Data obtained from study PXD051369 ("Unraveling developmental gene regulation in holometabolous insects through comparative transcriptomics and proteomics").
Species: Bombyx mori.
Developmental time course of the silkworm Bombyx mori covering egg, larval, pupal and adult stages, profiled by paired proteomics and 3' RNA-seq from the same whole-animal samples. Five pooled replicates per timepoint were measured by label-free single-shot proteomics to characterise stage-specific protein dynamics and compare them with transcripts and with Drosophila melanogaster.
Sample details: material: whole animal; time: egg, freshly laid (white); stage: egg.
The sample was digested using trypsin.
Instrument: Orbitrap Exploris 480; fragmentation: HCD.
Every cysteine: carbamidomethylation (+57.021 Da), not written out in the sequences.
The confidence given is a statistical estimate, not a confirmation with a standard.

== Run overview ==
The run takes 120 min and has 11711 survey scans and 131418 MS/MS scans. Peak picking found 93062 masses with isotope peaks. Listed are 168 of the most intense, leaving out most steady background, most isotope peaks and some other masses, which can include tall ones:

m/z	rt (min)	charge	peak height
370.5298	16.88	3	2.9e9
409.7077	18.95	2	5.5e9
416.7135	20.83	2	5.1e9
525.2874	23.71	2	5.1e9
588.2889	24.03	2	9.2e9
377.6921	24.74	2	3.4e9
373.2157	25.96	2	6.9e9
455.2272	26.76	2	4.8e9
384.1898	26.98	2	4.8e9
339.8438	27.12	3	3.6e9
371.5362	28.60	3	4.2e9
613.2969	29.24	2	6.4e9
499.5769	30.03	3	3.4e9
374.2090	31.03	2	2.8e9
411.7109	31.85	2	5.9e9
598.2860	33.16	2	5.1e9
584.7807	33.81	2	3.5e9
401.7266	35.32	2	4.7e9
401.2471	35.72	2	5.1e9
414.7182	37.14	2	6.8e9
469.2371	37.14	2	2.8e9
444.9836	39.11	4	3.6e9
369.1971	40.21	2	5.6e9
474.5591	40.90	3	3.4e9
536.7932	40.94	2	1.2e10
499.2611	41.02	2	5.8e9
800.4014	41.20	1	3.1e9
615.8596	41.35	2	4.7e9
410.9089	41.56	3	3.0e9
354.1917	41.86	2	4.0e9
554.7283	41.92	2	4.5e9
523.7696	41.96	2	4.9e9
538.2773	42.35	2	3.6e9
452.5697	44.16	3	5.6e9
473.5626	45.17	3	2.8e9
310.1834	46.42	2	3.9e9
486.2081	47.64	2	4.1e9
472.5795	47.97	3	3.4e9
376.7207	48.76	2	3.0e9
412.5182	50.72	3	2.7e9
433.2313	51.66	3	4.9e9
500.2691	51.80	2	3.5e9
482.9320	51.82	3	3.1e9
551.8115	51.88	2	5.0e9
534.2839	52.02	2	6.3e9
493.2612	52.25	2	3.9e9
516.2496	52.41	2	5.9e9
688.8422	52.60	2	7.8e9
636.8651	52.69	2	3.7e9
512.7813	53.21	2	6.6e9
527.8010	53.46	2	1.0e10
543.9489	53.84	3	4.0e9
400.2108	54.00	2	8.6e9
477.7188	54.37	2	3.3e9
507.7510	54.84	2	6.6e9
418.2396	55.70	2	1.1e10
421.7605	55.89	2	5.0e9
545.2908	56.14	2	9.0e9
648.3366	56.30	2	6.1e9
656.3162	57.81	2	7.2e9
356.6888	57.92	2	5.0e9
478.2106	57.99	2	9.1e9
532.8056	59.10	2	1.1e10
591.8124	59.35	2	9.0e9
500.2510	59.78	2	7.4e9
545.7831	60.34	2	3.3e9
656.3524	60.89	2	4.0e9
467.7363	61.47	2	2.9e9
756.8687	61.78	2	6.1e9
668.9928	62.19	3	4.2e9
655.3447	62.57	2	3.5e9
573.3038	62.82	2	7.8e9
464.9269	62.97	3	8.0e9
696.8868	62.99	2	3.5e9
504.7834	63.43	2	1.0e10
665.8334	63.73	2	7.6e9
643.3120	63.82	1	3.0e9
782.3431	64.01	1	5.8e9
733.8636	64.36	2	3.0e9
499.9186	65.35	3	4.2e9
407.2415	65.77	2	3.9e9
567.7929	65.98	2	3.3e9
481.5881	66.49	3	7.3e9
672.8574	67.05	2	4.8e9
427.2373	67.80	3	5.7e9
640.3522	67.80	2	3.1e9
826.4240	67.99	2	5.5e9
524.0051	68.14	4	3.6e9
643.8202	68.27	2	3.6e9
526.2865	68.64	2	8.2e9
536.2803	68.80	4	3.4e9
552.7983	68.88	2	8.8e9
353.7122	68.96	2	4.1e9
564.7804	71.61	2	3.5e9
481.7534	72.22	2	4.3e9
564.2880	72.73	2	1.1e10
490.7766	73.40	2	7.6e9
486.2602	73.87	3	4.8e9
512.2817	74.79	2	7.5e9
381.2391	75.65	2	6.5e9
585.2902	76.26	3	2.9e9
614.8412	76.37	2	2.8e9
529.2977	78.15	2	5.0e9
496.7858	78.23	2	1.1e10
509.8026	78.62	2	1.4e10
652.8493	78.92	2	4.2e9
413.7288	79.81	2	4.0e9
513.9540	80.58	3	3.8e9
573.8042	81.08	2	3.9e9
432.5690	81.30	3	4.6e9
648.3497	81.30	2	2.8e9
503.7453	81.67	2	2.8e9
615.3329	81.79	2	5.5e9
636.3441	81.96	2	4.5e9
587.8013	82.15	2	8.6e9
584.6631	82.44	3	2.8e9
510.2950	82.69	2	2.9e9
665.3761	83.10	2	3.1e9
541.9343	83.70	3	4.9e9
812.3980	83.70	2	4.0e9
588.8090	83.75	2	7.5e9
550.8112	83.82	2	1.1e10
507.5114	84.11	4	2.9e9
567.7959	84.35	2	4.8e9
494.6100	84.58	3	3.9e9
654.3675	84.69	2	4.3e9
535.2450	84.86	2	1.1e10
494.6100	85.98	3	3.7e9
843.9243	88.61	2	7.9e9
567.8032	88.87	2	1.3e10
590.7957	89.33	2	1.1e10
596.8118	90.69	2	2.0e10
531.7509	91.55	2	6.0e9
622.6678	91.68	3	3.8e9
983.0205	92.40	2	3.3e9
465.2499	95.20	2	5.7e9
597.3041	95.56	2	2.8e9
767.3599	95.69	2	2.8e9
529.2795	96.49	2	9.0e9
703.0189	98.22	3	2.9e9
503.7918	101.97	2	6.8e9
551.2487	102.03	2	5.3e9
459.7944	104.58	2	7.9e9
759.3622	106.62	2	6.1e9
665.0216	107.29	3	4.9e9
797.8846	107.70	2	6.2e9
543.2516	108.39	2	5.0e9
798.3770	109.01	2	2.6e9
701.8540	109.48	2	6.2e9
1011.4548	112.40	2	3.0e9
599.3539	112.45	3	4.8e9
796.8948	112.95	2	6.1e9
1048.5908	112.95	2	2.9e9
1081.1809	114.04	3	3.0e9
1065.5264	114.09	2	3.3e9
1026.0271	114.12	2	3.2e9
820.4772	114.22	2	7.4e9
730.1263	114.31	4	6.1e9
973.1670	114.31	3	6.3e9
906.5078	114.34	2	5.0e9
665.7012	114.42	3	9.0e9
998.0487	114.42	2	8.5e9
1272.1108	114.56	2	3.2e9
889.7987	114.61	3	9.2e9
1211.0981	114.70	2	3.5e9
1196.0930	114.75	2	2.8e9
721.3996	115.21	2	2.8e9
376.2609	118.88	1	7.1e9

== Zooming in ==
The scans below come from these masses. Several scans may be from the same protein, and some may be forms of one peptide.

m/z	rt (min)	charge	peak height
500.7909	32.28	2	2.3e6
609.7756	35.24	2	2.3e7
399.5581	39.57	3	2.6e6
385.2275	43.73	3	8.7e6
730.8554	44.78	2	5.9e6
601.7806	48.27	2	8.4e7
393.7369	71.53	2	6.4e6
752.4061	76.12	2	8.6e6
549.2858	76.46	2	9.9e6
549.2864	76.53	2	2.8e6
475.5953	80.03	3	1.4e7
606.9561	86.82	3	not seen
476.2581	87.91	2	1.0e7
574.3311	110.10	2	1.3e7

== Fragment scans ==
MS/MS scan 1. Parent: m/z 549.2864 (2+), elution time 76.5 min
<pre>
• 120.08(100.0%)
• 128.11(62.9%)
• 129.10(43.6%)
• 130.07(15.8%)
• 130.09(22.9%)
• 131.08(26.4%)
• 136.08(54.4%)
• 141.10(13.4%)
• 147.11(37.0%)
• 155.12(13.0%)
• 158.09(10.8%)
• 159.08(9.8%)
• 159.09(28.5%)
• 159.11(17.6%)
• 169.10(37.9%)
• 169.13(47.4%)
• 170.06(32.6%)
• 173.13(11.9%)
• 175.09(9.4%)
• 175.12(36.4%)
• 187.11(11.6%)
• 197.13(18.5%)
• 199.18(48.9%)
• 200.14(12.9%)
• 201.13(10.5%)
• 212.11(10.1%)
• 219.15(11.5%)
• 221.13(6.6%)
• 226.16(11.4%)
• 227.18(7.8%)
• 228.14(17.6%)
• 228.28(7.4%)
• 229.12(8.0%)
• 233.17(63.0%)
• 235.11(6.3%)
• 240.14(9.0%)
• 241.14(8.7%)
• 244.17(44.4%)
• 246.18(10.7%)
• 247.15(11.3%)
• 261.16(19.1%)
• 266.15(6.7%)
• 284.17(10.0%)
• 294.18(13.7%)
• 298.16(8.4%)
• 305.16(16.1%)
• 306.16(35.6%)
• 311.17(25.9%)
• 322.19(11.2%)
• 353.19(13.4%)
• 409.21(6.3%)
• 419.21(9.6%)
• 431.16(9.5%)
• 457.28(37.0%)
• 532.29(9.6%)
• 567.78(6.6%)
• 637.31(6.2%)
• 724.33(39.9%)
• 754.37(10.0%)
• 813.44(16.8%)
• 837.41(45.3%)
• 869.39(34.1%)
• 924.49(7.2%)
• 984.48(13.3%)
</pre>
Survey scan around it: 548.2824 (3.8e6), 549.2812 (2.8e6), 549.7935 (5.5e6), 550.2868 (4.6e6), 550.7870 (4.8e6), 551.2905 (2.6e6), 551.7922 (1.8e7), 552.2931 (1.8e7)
Interpretation: LFISNNDFK
Reliability: almost certain, 99%
Peak annotations: immonium F 120.08 | a2 233.17 | y7 837.41 | y1-H2O 129.10 | y6 724.33 | y1 147.11 | y1-NH3 130.09 | b2 261.16 | y2 294.18 | y8 984.48 | y7^2+ 419.21 | y3 409.21 | y5 637.31

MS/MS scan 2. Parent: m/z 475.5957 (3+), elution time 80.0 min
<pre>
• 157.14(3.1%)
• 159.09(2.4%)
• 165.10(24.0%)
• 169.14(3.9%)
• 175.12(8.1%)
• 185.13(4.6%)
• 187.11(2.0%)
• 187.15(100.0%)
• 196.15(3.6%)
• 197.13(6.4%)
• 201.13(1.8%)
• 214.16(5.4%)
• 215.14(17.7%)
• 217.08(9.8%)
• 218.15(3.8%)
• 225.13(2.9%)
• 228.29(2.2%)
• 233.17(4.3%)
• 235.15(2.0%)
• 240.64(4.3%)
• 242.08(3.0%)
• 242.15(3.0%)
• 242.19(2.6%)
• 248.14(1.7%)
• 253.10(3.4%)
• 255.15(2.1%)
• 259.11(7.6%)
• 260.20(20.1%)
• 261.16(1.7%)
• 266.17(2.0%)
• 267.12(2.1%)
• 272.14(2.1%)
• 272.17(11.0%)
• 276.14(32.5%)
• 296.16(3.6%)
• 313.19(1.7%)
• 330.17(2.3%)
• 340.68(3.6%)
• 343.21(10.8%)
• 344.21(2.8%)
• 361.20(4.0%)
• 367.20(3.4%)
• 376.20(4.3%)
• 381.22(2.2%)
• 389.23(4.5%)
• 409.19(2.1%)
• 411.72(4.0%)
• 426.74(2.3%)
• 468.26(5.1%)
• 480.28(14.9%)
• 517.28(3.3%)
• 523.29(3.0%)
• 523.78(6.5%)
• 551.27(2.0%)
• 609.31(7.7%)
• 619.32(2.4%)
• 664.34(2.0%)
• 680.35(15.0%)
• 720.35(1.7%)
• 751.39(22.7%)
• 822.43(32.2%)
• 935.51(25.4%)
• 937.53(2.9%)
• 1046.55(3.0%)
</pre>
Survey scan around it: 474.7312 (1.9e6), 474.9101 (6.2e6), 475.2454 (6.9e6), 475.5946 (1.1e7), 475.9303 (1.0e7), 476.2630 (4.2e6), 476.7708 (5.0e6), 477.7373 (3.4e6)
Interpretation: TLFQLAAAEHAPR
Reliability: almost certain, 99%
Peak annotations: a2 187.15 | int. FQ 276.14 | y8 822.43 | y9 935.51 | y7 751.39 | b2 215.14 | y6 680.35 | y2 272.17 | y3 343.21 | y1 175.12 | y5 609.31 | y10-NH3^2+ 523.78 | b2-H2O 197.13 | int. QL-CO 214.16 | y9^2+ 468.26 | int. LA 185.13 | int. LF-CO 233.17 | y7^2+ 376.20 | y4^2+ 240.64 | y8^2+ 411.72 | y6^2+ 340.68 | int. LA-CO 157.14 | y10-H2O^2+ 523.29 | y10-NH3 1046.55 | int. QL 242.15 | y2-NH3 255.15 | int. LF 261.16 | int. FQ-CO 248.14 | int. QLA 313.19

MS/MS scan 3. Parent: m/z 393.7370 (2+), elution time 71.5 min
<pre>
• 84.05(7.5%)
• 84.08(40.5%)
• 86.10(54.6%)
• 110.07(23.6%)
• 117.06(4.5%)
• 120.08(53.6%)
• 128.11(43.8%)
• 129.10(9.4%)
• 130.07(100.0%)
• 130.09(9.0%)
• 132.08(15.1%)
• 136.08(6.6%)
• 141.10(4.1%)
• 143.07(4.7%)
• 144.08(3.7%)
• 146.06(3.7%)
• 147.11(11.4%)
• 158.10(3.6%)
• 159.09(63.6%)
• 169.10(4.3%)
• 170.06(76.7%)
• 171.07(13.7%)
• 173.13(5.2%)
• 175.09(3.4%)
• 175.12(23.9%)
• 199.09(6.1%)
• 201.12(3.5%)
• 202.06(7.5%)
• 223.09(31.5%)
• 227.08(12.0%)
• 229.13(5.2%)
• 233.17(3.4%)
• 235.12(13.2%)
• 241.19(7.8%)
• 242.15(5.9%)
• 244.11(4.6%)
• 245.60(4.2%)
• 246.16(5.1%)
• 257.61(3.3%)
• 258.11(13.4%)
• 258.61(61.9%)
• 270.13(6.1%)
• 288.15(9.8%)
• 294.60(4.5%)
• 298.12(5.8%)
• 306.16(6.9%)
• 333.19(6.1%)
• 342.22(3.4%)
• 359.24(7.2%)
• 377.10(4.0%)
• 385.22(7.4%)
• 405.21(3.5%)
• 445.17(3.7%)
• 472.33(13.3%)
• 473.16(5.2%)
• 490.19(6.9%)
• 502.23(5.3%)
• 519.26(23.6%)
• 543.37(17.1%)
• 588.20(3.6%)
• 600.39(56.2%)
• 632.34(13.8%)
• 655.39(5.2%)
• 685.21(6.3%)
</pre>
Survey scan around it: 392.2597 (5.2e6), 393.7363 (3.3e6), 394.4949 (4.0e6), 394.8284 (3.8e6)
Interpretation: WGALLAR
Reliability: almost certain, 99%
Peak annotations: immonium W 159.09 | y6 600.39 | immonium L/I 86.10 | y1 175.12 | y5 543.37 | y4 472.33 | precursor-NH3^2+ 385.22 | y3 359.24 | int. GAL 242.15 | y2-NH3 229.13 | y2 246.16 | b2 244.11 | y1-NH3 158.10 | y3-NH3 342.22

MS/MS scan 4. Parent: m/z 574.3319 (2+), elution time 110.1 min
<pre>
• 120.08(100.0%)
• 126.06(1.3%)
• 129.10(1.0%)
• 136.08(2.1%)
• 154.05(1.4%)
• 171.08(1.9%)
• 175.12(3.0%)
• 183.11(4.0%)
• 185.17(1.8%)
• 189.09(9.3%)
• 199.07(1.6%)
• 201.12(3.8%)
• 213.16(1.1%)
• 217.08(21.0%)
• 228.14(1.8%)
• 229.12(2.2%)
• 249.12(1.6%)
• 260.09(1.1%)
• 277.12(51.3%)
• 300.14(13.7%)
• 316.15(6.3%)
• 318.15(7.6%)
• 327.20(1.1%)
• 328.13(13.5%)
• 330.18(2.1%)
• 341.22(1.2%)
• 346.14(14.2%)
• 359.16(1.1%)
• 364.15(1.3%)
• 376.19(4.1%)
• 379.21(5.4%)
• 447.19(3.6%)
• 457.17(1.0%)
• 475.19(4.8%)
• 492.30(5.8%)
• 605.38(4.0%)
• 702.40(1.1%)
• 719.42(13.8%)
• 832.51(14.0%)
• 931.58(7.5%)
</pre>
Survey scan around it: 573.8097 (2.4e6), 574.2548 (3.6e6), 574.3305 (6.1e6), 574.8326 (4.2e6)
Interpretation: SEVLNLLGFR
Reliability: almost certain, 99%
Peak annotations: immonium F 120.08 | b2 217.08 | y7 832.51 | y6 719.42 | a2 189.09 | y8 931.58 | b3 316.15 | y4 492.30 | y3 379.21 | y5 605.38 | int. EV-CO 201.12 | y1 175.12 | int. EV 229.12 | int. VL-CO 185.17 | int. LN 228.14 | b2-H2O 199.07 | int. LNL 341.22 | int. VL 213.16 | y6-NH3 702.40 | int. VLN 327.20

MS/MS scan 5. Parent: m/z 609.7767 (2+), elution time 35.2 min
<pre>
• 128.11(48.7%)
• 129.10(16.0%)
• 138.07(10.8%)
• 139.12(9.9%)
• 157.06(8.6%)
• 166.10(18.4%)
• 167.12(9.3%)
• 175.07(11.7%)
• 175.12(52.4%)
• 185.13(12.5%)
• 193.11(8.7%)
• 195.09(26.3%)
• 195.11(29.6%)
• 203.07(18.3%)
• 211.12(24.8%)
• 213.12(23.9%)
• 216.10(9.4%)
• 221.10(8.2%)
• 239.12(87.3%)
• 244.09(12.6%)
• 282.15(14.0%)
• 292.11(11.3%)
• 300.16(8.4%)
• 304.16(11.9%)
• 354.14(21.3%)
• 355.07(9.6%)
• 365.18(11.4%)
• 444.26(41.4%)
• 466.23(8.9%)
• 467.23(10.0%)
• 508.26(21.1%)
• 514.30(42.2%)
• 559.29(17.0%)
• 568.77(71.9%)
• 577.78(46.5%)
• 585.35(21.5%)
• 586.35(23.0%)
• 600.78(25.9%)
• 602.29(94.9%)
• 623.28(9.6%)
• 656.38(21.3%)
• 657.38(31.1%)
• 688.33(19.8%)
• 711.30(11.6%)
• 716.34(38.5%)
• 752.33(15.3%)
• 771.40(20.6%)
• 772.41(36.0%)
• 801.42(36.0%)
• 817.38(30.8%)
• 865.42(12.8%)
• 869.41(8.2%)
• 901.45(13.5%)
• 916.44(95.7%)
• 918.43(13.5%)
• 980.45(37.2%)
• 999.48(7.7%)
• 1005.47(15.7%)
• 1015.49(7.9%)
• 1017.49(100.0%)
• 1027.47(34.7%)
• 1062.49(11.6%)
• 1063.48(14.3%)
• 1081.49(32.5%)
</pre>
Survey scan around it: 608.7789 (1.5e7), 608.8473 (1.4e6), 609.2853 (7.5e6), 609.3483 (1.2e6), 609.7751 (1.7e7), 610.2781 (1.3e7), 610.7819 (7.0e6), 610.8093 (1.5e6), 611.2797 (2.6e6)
Interpretation: HTDLEDSVM[Oxidation]R
Reliability: almost certain, 99%
Peak annotations: y9-CH4SO 1017.49 | y8-CH4SO 916.44 | b2 239.12 | y1 175.12 | precursor-CH4SO^2+ 577.78 | y4-CH4SO 444.26 | y8 980.45 | y7-CH4SO 801.42 | y9 1081.49 | precursor-H2O^2+ 600.78 | a2 211.12 | b3 354.14 | y4 508.26 | y6-CH4SO 688.33 | y5-CH4SO 559.29 | y6 752.33 | y9-H2O 1063.48 | y7 865.42 | b6 711.30 | b4 467.23 | y5 623.28 | b2-H2O 221.10

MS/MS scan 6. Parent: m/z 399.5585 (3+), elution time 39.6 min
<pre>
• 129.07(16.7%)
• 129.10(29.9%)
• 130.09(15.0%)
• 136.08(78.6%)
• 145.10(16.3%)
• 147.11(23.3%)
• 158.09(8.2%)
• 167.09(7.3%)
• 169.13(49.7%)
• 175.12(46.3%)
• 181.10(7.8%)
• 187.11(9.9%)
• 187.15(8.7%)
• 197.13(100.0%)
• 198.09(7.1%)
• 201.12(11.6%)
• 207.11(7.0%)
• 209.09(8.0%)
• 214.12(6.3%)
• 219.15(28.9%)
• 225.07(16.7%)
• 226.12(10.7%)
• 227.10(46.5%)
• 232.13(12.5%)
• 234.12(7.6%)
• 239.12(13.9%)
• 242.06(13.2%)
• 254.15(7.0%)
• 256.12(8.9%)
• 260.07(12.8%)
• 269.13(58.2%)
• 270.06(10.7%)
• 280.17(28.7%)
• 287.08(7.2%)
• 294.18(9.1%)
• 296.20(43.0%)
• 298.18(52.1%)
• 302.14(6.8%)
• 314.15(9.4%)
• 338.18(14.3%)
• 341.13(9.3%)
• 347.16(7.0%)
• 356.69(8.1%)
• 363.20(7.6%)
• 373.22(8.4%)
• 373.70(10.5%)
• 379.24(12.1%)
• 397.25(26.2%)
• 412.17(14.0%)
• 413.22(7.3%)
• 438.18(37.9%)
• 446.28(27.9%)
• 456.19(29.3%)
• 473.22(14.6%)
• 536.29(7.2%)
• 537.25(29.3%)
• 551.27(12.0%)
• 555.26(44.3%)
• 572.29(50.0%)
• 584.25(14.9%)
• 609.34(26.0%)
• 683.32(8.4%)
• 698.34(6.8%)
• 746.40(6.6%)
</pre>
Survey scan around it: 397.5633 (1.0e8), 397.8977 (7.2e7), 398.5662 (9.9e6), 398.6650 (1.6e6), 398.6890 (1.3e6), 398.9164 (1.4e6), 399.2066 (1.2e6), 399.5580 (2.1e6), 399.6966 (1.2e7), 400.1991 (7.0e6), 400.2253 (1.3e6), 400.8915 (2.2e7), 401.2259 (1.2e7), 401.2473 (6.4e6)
Interpretation: THVLHYSALR
Reliability: almost certain, 99%
Peak annotations: immonium Y 136.08 | y1 175.12 | y4 446.28 | y5 609.34 | b3 338.18 | b2 239.12 | y6^2+ 373.70 | y1-NH3 158.09 | y6 746.40

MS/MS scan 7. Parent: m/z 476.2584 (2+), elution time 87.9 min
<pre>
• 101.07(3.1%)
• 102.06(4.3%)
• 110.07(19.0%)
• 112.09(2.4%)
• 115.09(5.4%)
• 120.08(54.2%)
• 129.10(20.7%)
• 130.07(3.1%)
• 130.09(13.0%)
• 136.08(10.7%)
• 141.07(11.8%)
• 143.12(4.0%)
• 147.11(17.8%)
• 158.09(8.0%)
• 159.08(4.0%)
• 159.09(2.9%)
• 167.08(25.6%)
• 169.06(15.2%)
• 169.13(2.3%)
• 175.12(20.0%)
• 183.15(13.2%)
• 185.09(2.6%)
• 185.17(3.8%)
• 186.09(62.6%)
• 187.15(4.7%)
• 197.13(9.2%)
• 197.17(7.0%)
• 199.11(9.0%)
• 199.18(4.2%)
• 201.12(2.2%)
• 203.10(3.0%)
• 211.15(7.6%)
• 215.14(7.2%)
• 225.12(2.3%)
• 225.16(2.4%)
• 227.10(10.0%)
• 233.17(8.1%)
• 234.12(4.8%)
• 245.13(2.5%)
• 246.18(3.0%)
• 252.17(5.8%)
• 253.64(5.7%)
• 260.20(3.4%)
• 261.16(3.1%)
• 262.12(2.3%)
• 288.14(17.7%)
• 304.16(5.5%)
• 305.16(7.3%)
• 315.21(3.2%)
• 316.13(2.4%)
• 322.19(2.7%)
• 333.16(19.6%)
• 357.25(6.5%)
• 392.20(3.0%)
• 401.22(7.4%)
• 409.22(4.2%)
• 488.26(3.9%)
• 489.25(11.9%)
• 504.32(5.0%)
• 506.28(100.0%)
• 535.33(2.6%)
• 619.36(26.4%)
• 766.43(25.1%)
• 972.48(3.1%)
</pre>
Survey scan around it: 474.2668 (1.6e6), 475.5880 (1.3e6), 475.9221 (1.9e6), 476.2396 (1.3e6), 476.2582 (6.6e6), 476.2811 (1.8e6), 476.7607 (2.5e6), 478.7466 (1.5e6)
Interpretation: ANFLPSFR
Reliability: almost certain, 99%
Peak annotations: y4 506.28 | b2 186.09 | immonium F 120.08 | y5 619.36 | int. PS-H2O 167.08 | y6 766.43 | y1 175.12 | b3 333.16 | b2-NH3 169.06 | int. LP-CO 183.15 | y4-NH3 489.25 | int. FL-CO 233.17 | a2 158.09 | int. LP 211.15 | a3 305.16 | y4^2+ 253.64 | int. NF-CO 234.12 | y3 409.22 | y4-H2O 488.26 | int. FL 261.16 | y3-NH3 392.20 | y2 322.19 | int. PS 185.09 | y4-NH3^2+ 245.13 | b3-NH3 316.13 | immonium R-NH3 112.09 | int. NF 262.12

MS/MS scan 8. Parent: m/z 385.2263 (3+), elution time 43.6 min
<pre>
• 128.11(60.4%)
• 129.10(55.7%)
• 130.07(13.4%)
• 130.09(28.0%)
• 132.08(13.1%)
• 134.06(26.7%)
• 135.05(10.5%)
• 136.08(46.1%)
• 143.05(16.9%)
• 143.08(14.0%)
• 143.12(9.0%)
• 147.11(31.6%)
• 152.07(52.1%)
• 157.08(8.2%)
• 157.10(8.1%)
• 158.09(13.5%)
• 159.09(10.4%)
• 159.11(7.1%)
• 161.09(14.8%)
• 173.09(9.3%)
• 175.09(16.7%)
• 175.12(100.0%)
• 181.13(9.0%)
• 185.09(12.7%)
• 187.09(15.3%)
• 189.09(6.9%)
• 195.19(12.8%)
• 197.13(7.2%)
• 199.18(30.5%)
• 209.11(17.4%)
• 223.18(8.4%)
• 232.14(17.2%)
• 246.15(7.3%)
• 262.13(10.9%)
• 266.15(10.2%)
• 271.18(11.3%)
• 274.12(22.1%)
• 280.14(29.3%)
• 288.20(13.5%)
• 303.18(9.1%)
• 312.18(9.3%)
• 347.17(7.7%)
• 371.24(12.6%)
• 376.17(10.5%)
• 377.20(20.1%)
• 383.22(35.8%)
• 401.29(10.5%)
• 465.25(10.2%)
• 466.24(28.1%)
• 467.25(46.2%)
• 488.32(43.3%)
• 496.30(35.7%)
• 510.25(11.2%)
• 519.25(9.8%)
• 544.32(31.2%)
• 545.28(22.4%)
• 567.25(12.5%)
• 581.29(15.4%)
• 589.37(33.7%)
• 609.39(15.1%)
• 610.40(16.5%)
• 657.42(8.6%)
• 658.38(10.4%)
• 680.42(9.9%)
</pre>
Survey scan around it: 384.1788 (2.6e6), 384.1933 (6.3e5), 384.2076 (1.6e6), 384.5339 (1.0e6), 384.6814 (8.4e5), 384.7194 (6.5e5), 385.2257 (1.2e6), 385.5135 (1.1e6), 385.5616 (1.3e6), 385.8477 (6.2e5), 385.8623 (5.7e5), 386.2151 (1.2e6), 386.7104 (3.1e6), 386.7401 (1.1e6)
Interpretation: HAAPPALLAHR
Reliability: almost certain, 99%
Peak annotations: y1 175.12 | y3 383.22 | y4 496.30 | b3 280.14 | b6 545.28 | b4 377.20 | b2 209.11 | y5 609.39 | y1-NH3 158.09 | b3-H2O 262.13 | b7 658.38 | int. APP 266.15 | y6 680.42 | y2 312.18

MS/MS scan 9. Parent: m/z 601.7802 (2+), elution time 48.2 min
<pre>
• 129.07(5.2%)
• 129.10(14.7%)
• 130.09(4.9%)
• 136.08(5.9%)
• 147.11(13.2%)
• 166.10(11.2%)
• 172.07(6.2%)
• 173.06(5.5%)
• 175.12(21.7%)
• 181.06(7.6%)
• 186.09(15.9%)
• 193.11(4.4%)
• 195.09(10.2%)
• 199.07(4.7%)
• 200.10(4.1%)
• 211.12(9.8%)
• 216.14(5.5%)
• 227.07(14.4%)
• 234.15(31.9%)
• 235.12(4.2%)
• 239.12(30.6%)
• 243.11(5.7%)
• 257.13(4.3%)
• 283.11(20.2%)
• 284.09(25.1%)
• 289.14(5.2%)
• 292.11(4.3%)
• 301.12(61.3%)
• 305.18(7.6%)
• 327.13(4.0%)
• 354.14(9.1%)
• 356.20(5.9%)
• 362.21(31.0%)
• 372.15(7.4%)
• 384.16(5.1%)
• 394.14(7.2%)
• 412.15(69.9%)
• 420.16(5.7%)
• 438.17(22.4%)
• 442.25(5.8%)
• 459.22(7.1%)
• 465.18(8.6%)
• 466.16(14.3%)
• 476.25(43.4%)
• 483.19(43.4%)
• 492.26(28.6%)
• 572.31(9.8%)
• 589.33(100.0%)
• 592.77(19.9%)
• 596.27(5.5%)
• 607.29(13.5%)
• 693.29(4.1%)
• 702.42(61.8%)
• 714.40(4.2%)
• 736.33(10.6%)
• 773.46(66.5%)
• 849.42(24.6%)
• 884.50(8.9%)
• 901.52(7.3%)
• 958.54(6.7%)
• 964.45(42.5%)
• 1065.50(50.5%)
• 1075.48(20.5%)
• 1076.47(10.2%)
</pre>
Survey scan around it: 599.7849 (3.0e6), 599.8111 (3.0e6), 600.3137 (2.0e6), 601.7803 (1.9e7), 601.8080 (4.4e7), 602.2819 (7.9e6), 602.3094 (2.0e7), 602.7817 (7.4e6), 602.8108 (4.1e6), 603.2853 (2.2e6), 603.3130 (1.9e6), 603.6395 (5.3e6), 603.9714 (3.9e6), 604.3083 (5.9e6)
Against scan 5, this peptide measures about 15.99 Da lighter. Shared peaks include scan 5's b2, b3 and y1. Shifted by that mass: that scan's y4 to 492.26, y5 to 607.29, y6 to 736.33, y7 to 849.42, y8 to 964.45.
Interpretation: HTDLEDSVMR
Reliability: almost certain, 99%
Peak annotations: y9 1065.50 | y8 964.45 | b2 239.12 | y4 492.26 | y7 849.42 | y1 175.12 | precursor-H2O^2+ 592.77 | y5 607.29 | y6 736.33 | a2 211.12 | b3 354.14 | b5 596.27 | y2-NH3 289.14 | b6-H2O 693.29

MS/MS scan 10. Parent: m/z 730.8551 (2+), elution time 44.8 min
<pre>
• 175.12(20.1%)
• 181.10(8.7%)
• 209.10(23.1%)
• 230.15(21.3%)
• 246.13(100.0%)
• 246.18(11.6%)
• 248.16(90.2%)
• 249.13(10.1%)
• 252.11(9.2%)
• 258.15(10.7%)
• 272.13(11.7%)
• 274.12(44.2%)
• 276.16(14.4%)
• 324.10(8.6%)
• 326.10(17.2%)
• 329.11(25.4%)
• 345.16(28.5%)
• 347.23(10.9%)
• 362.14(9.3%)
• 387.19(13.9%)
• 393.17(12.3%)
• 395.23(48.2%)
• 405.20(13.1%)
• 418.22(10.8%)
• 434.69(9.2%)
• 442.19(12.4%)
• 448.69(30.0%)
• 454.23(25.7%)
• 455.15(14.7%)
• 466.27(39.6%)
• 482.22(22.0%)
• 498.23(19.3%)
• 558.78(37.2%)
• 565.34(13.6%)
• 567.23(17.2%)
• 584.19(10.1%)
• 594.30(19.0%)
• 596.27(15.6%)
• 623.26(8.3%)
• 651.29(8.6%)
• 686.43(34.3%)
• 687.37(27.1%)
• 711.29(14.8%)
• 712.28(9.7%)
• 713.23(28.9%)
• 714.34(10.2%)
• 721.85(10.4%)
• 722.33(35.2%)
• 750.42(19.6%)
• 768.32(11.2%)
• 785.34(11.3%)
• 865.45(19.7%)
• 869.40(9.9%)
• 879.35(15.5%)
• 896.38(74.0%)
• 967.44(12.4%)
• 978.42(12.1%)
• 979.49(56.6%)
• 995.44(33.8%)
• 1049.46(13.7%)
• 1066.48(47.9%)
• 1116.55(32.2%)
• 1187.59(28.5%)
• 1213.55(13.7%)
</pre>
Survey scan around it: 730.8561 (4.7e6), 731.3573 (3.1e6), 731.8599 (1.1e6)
Interpretation: not identified

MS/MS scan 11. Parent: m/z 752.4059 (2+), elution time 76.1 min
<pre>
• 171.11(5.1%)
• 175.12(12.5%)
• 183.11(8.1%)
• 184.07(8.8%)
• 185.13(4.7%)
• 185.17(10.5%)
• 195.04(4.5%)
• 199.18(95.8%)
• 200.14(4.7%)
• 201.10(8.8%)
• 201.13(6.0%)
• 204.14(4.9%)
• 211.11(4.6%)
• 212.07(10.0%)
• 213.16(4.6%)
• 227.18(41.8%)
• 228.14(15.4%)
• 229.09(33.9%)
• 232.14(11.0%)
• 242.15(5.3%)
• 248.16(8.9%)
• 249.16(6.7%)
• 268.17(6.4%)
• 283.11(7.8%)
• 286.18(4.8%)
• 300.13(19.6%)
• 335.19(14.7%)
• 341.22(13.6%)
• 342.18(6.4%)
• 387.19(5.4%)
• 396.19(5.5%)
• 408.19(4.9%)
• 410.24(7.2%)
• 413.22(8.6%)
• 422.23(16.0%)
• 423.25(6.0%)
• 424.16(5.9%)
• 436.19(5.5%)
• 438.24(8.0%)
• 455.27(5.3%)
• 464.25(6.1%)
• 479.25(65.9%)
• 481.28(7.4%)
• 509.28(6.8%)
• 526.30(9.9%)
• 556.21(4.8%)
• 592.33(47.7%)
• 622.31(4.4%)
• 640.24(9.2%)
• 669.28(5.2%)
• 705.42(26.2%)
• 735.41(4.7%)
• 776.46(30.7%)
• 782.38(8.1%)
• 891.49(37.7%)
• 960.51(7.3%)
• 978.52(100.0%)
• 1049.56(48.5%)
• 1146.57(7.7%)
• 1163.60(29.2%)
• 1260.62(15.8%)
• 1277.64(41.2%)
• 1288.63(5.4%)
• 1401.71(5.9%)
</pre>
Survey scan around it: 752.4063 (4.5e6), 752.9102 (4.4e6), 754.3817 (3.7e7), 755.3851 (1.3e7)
Interpretation: LLNNASDALLGSSTK
Reliability: almost certain, 99%
Peak annotations: y10 978.52 | a2 199.18 | y5 479.25 | y11 1049.56 | y6 592.33 | b2 227.18 | y13 1277.64 | y9 891.49 | int. NN 229.09 | y8 776.46 | y12 1163.60 | y7 705.42 | int. NNA 300.13 | y4 422.23 | y13-NH3 1260.62 | int. LN 228.14 | y3 335.19 | b3 341.22 | b5 526.30 | y2 248.16 | int. NN-CO 201.10 | int. LNNA 413.22 | b8-NH3 782.38 | b4-NH3 438.24 | y12-NH3 1146.57 | y10-H2O 960.51 | b5-NH3 509.28 | int. LNN 342.18 | int. SDAL 387.19 | b4 455.27 | int. LG 171.11 | int. AL 185.13 | int. LN-CO 200.14

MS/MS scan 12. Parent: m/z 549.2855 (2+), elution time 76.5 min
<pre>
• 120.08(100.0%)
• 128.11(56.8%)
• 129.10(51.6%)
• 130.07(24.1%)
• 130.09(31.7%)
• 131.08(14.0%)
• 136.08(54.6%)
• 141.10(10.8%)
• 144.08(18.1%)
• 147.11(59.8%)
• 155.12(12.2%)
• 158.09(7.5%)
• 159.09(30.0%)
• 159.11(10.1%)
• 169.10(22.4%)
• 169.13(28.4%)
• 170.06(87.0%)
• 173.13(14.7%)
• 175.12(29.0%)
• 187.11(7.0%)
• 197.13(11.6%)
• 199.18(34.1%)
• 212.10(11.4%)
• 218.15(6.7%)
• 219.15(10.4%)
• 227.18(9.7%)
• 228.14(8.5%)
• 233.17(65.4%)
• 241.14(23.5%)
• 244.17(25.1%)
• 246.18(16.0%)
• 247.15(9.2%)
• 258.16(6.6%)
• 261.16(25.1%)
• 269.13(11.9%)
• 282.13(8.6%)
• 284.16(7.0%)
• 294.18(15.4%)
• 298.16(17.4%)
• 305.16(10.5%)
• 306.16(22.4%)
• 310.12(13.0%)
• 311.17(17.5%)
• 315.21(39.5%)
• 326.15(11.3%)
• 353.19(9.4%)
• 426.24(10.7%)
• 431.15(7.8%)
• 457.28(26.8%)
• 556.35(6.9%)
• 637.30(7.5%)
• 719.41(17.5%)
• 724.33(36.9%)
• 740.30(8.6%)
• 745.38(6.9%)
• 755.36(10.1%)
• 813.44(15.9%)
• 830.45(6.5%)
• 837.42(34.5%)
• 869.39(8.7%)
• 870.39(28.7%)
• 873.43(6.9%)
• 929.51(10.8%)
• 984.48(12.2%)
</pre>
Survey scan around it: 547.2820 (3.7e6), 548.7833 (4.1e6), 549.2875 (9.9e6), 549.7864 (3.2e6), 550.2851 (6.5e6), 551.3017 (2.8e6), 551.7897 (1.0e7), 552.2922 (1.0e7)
The same precursor as scan 1 and at about the same time. Recurring here: that scan's b2, y1, y2, y5, y6, y7 and y8.
Interpretation: LFISNNDFK
Reliability: almost certain, 99%
Peak annotations: immonium F 120.08 | a2 233.17 | y1 147.11 | y1-H2O 129.10 | y6 724.33 | y7 837.42 | y1-NH3 130.09 | b2 261.16 | y2 294.18 | y8 984.48 | int. SNND 431.15 | y5 637.30

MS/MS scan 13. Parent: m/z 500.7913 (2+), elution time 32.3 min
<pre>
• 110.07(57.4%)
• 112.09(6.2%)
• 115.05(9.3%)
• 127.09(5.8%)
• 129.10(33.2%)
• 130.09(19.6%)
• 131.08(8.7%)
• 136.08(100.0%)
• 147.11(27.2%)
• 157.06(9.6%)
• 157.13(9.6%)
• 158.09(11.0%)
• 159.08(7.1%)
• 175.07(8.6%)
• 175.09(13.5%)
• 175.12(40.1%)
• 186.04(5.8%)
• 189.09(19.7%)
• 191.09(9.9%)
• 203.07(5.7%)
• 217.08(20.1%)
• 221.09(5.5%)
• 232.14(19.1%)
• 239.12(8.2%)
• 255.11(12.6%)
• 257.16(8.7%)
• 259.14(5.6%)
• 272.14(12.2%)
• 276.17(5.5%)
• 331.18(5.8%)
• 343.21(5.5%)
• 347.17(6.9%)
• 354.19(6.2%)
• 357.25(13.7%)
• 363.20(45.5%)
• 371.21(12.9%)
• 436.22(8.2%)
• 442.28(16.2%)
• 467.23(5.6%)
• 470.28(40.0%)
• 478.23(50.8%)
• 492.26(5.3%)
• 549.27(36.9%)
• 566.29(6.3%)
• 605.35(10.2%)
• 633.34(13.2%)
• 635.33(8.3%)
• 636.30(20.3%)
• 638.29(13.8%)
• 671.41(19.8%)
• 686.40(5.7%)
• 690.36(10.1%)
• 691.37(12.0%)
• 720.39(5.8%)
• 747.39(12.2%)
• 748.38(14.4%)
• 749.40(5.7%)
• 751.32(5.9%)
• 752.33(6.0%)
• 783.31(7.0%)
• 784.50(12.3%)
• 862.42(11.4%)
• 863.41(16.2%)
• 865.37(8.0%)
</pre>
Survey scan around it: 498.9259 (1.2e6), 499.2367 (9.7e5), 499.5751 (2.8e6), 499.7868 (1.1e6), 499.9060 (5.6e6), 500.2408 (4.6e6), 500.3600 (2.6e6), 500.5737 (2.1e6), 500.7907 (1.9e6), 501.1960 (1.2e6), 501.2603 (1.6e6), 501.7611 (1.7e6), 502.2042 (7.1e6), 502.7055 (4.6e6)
Interpretation: SEIGKEPLK
Reliability: highly likely, 90%
Peak annotations: y1-H2O 129.10 | y1 147.11 | b2 217.08 | y6 671.41 | a2 189.09 | y1-NH3 130.09 | y3 357.25 | y7 784.50

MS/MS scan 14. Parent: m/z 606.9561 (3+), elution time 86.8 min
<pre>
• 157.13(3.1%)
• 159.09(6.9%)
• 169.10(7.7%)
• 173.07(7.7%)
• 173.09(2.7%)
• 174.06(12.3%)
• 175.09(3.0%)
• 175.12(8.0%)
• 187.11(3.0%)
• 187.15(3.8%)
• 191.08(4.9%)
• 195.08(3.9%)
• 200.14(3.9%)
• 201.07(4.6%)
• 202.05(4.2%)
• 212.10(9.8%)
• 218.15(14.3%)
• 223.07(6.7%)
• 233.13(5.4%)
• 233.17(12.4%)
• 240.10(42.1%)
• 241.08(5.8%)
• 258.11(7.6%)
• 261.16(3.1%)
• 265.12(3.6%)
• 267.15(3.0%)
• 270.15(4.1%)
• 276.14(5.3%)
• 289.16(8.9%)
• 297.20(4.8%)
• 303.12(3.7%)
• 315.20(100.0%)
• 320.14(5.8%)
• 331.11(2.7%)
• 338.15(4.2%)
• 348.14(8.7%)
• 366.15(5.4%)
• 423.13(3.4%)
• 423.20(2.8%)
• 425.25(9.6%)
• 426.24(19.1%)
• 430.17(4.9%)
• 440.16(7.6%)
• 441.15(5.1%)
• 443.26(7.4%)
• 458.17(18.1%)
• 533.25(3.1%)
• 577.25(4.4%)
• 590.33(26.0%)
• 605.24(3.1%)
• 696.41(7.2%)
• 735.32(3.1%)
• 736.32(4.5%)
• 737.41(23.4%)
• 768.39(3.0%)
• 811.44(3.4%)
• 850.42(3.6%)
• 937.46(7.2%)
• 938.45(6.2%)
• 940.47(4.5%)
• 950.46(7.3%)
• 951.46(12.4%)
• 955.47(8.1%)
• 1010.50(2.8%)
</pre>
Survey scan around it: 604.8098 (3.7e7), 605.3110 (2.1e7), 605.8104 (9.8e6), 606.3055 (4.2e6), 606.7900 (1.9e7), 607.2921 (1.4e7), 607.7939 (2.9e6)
Interpretation: YEDTWLELHVQDNR via the M+1 peak
Reliability: less likely, 30%
Also possible: IPHSCTGKNQYCPTR [less likely, 10%]; none of these [about even, 60%]
More than one peptide fits the precursor and some of the fragments.
Peak annotations for the leading candidate: y2 289.16 | y1 175.12 | y4-NH3^2+ 258.11 | immonium W 159.09 | a2 265.12 | y6 768.39 | y8 1010.50

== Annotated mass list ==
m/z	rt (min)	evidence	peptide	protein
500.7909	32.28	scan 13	SEIGKEPLK	RING finger protein 17 (A0A8R2AQT8)
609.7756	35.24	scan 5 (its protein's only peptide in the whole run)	HTDLEDSVM[Oxidation]R	Tetraspanin (Q2F5V7) (rests on one peptide)
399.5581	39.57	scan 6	THVLHYSALR	RING finger protein 17 (A0A8R2AQT8)
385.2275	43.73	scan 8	HAAPPALLAHR	Protein transport protein Sec31A (A0A8R2MBY7)
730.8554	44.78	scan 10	not assigned	-
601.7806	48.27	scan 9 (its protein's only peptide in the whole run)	HTDLEDSVMR	Tetraspanin (Q2F5V7) (rests on one peptide)
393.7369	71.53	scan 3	WGALLAR	Protein transport protein Sec31A (A0A8R2MBY7)
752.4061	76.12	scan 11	LLNNASDALLGSSTK	Protein transport protein Sec31A (A0A8R2MBY7)
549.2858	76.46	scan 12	LFISNNDFK	RING finger protein 17 (A0A8R2AQT8)
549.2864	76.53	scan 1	LFISNNDFK	RING finger protein 17 (A0A8R2AQT8)
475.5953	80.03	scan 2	TLFQLAAAEHAPR	Protein transport protein Sec31A (A0A8R2MBY7)
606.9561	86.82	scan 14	YEDTWLELHVQDNR via the M+1 peak (only a guess)	RING finger protein 17 (A0A8R2AQT8), if the peptide is right
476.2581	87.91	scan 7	ANFLPSFR	Protein transport protein Sec31A (A0A8R2MBY7)
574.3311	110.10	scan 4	SEVLNLLGFR	Protein transport protein Sec31A (A0A8R2MBY7)

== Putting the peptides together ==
- Scans 1, 6, 12 and 13: 3 peptides of RING finger protein 17 (A0A8R2AQT8). These scans cover residues 368-376, 715-723 and 814-823 of its 1700 residues. Scan 14 may belong here too.
- Scans 2, 3, 4, 7, 8 and 11: 6 peptides of Protein transport protein Sec31A (A0A8R2MBY7). These scans cover residues 97-111, 478-495, 621-627, 696-706 and 1181-1193 of its 1193 residues.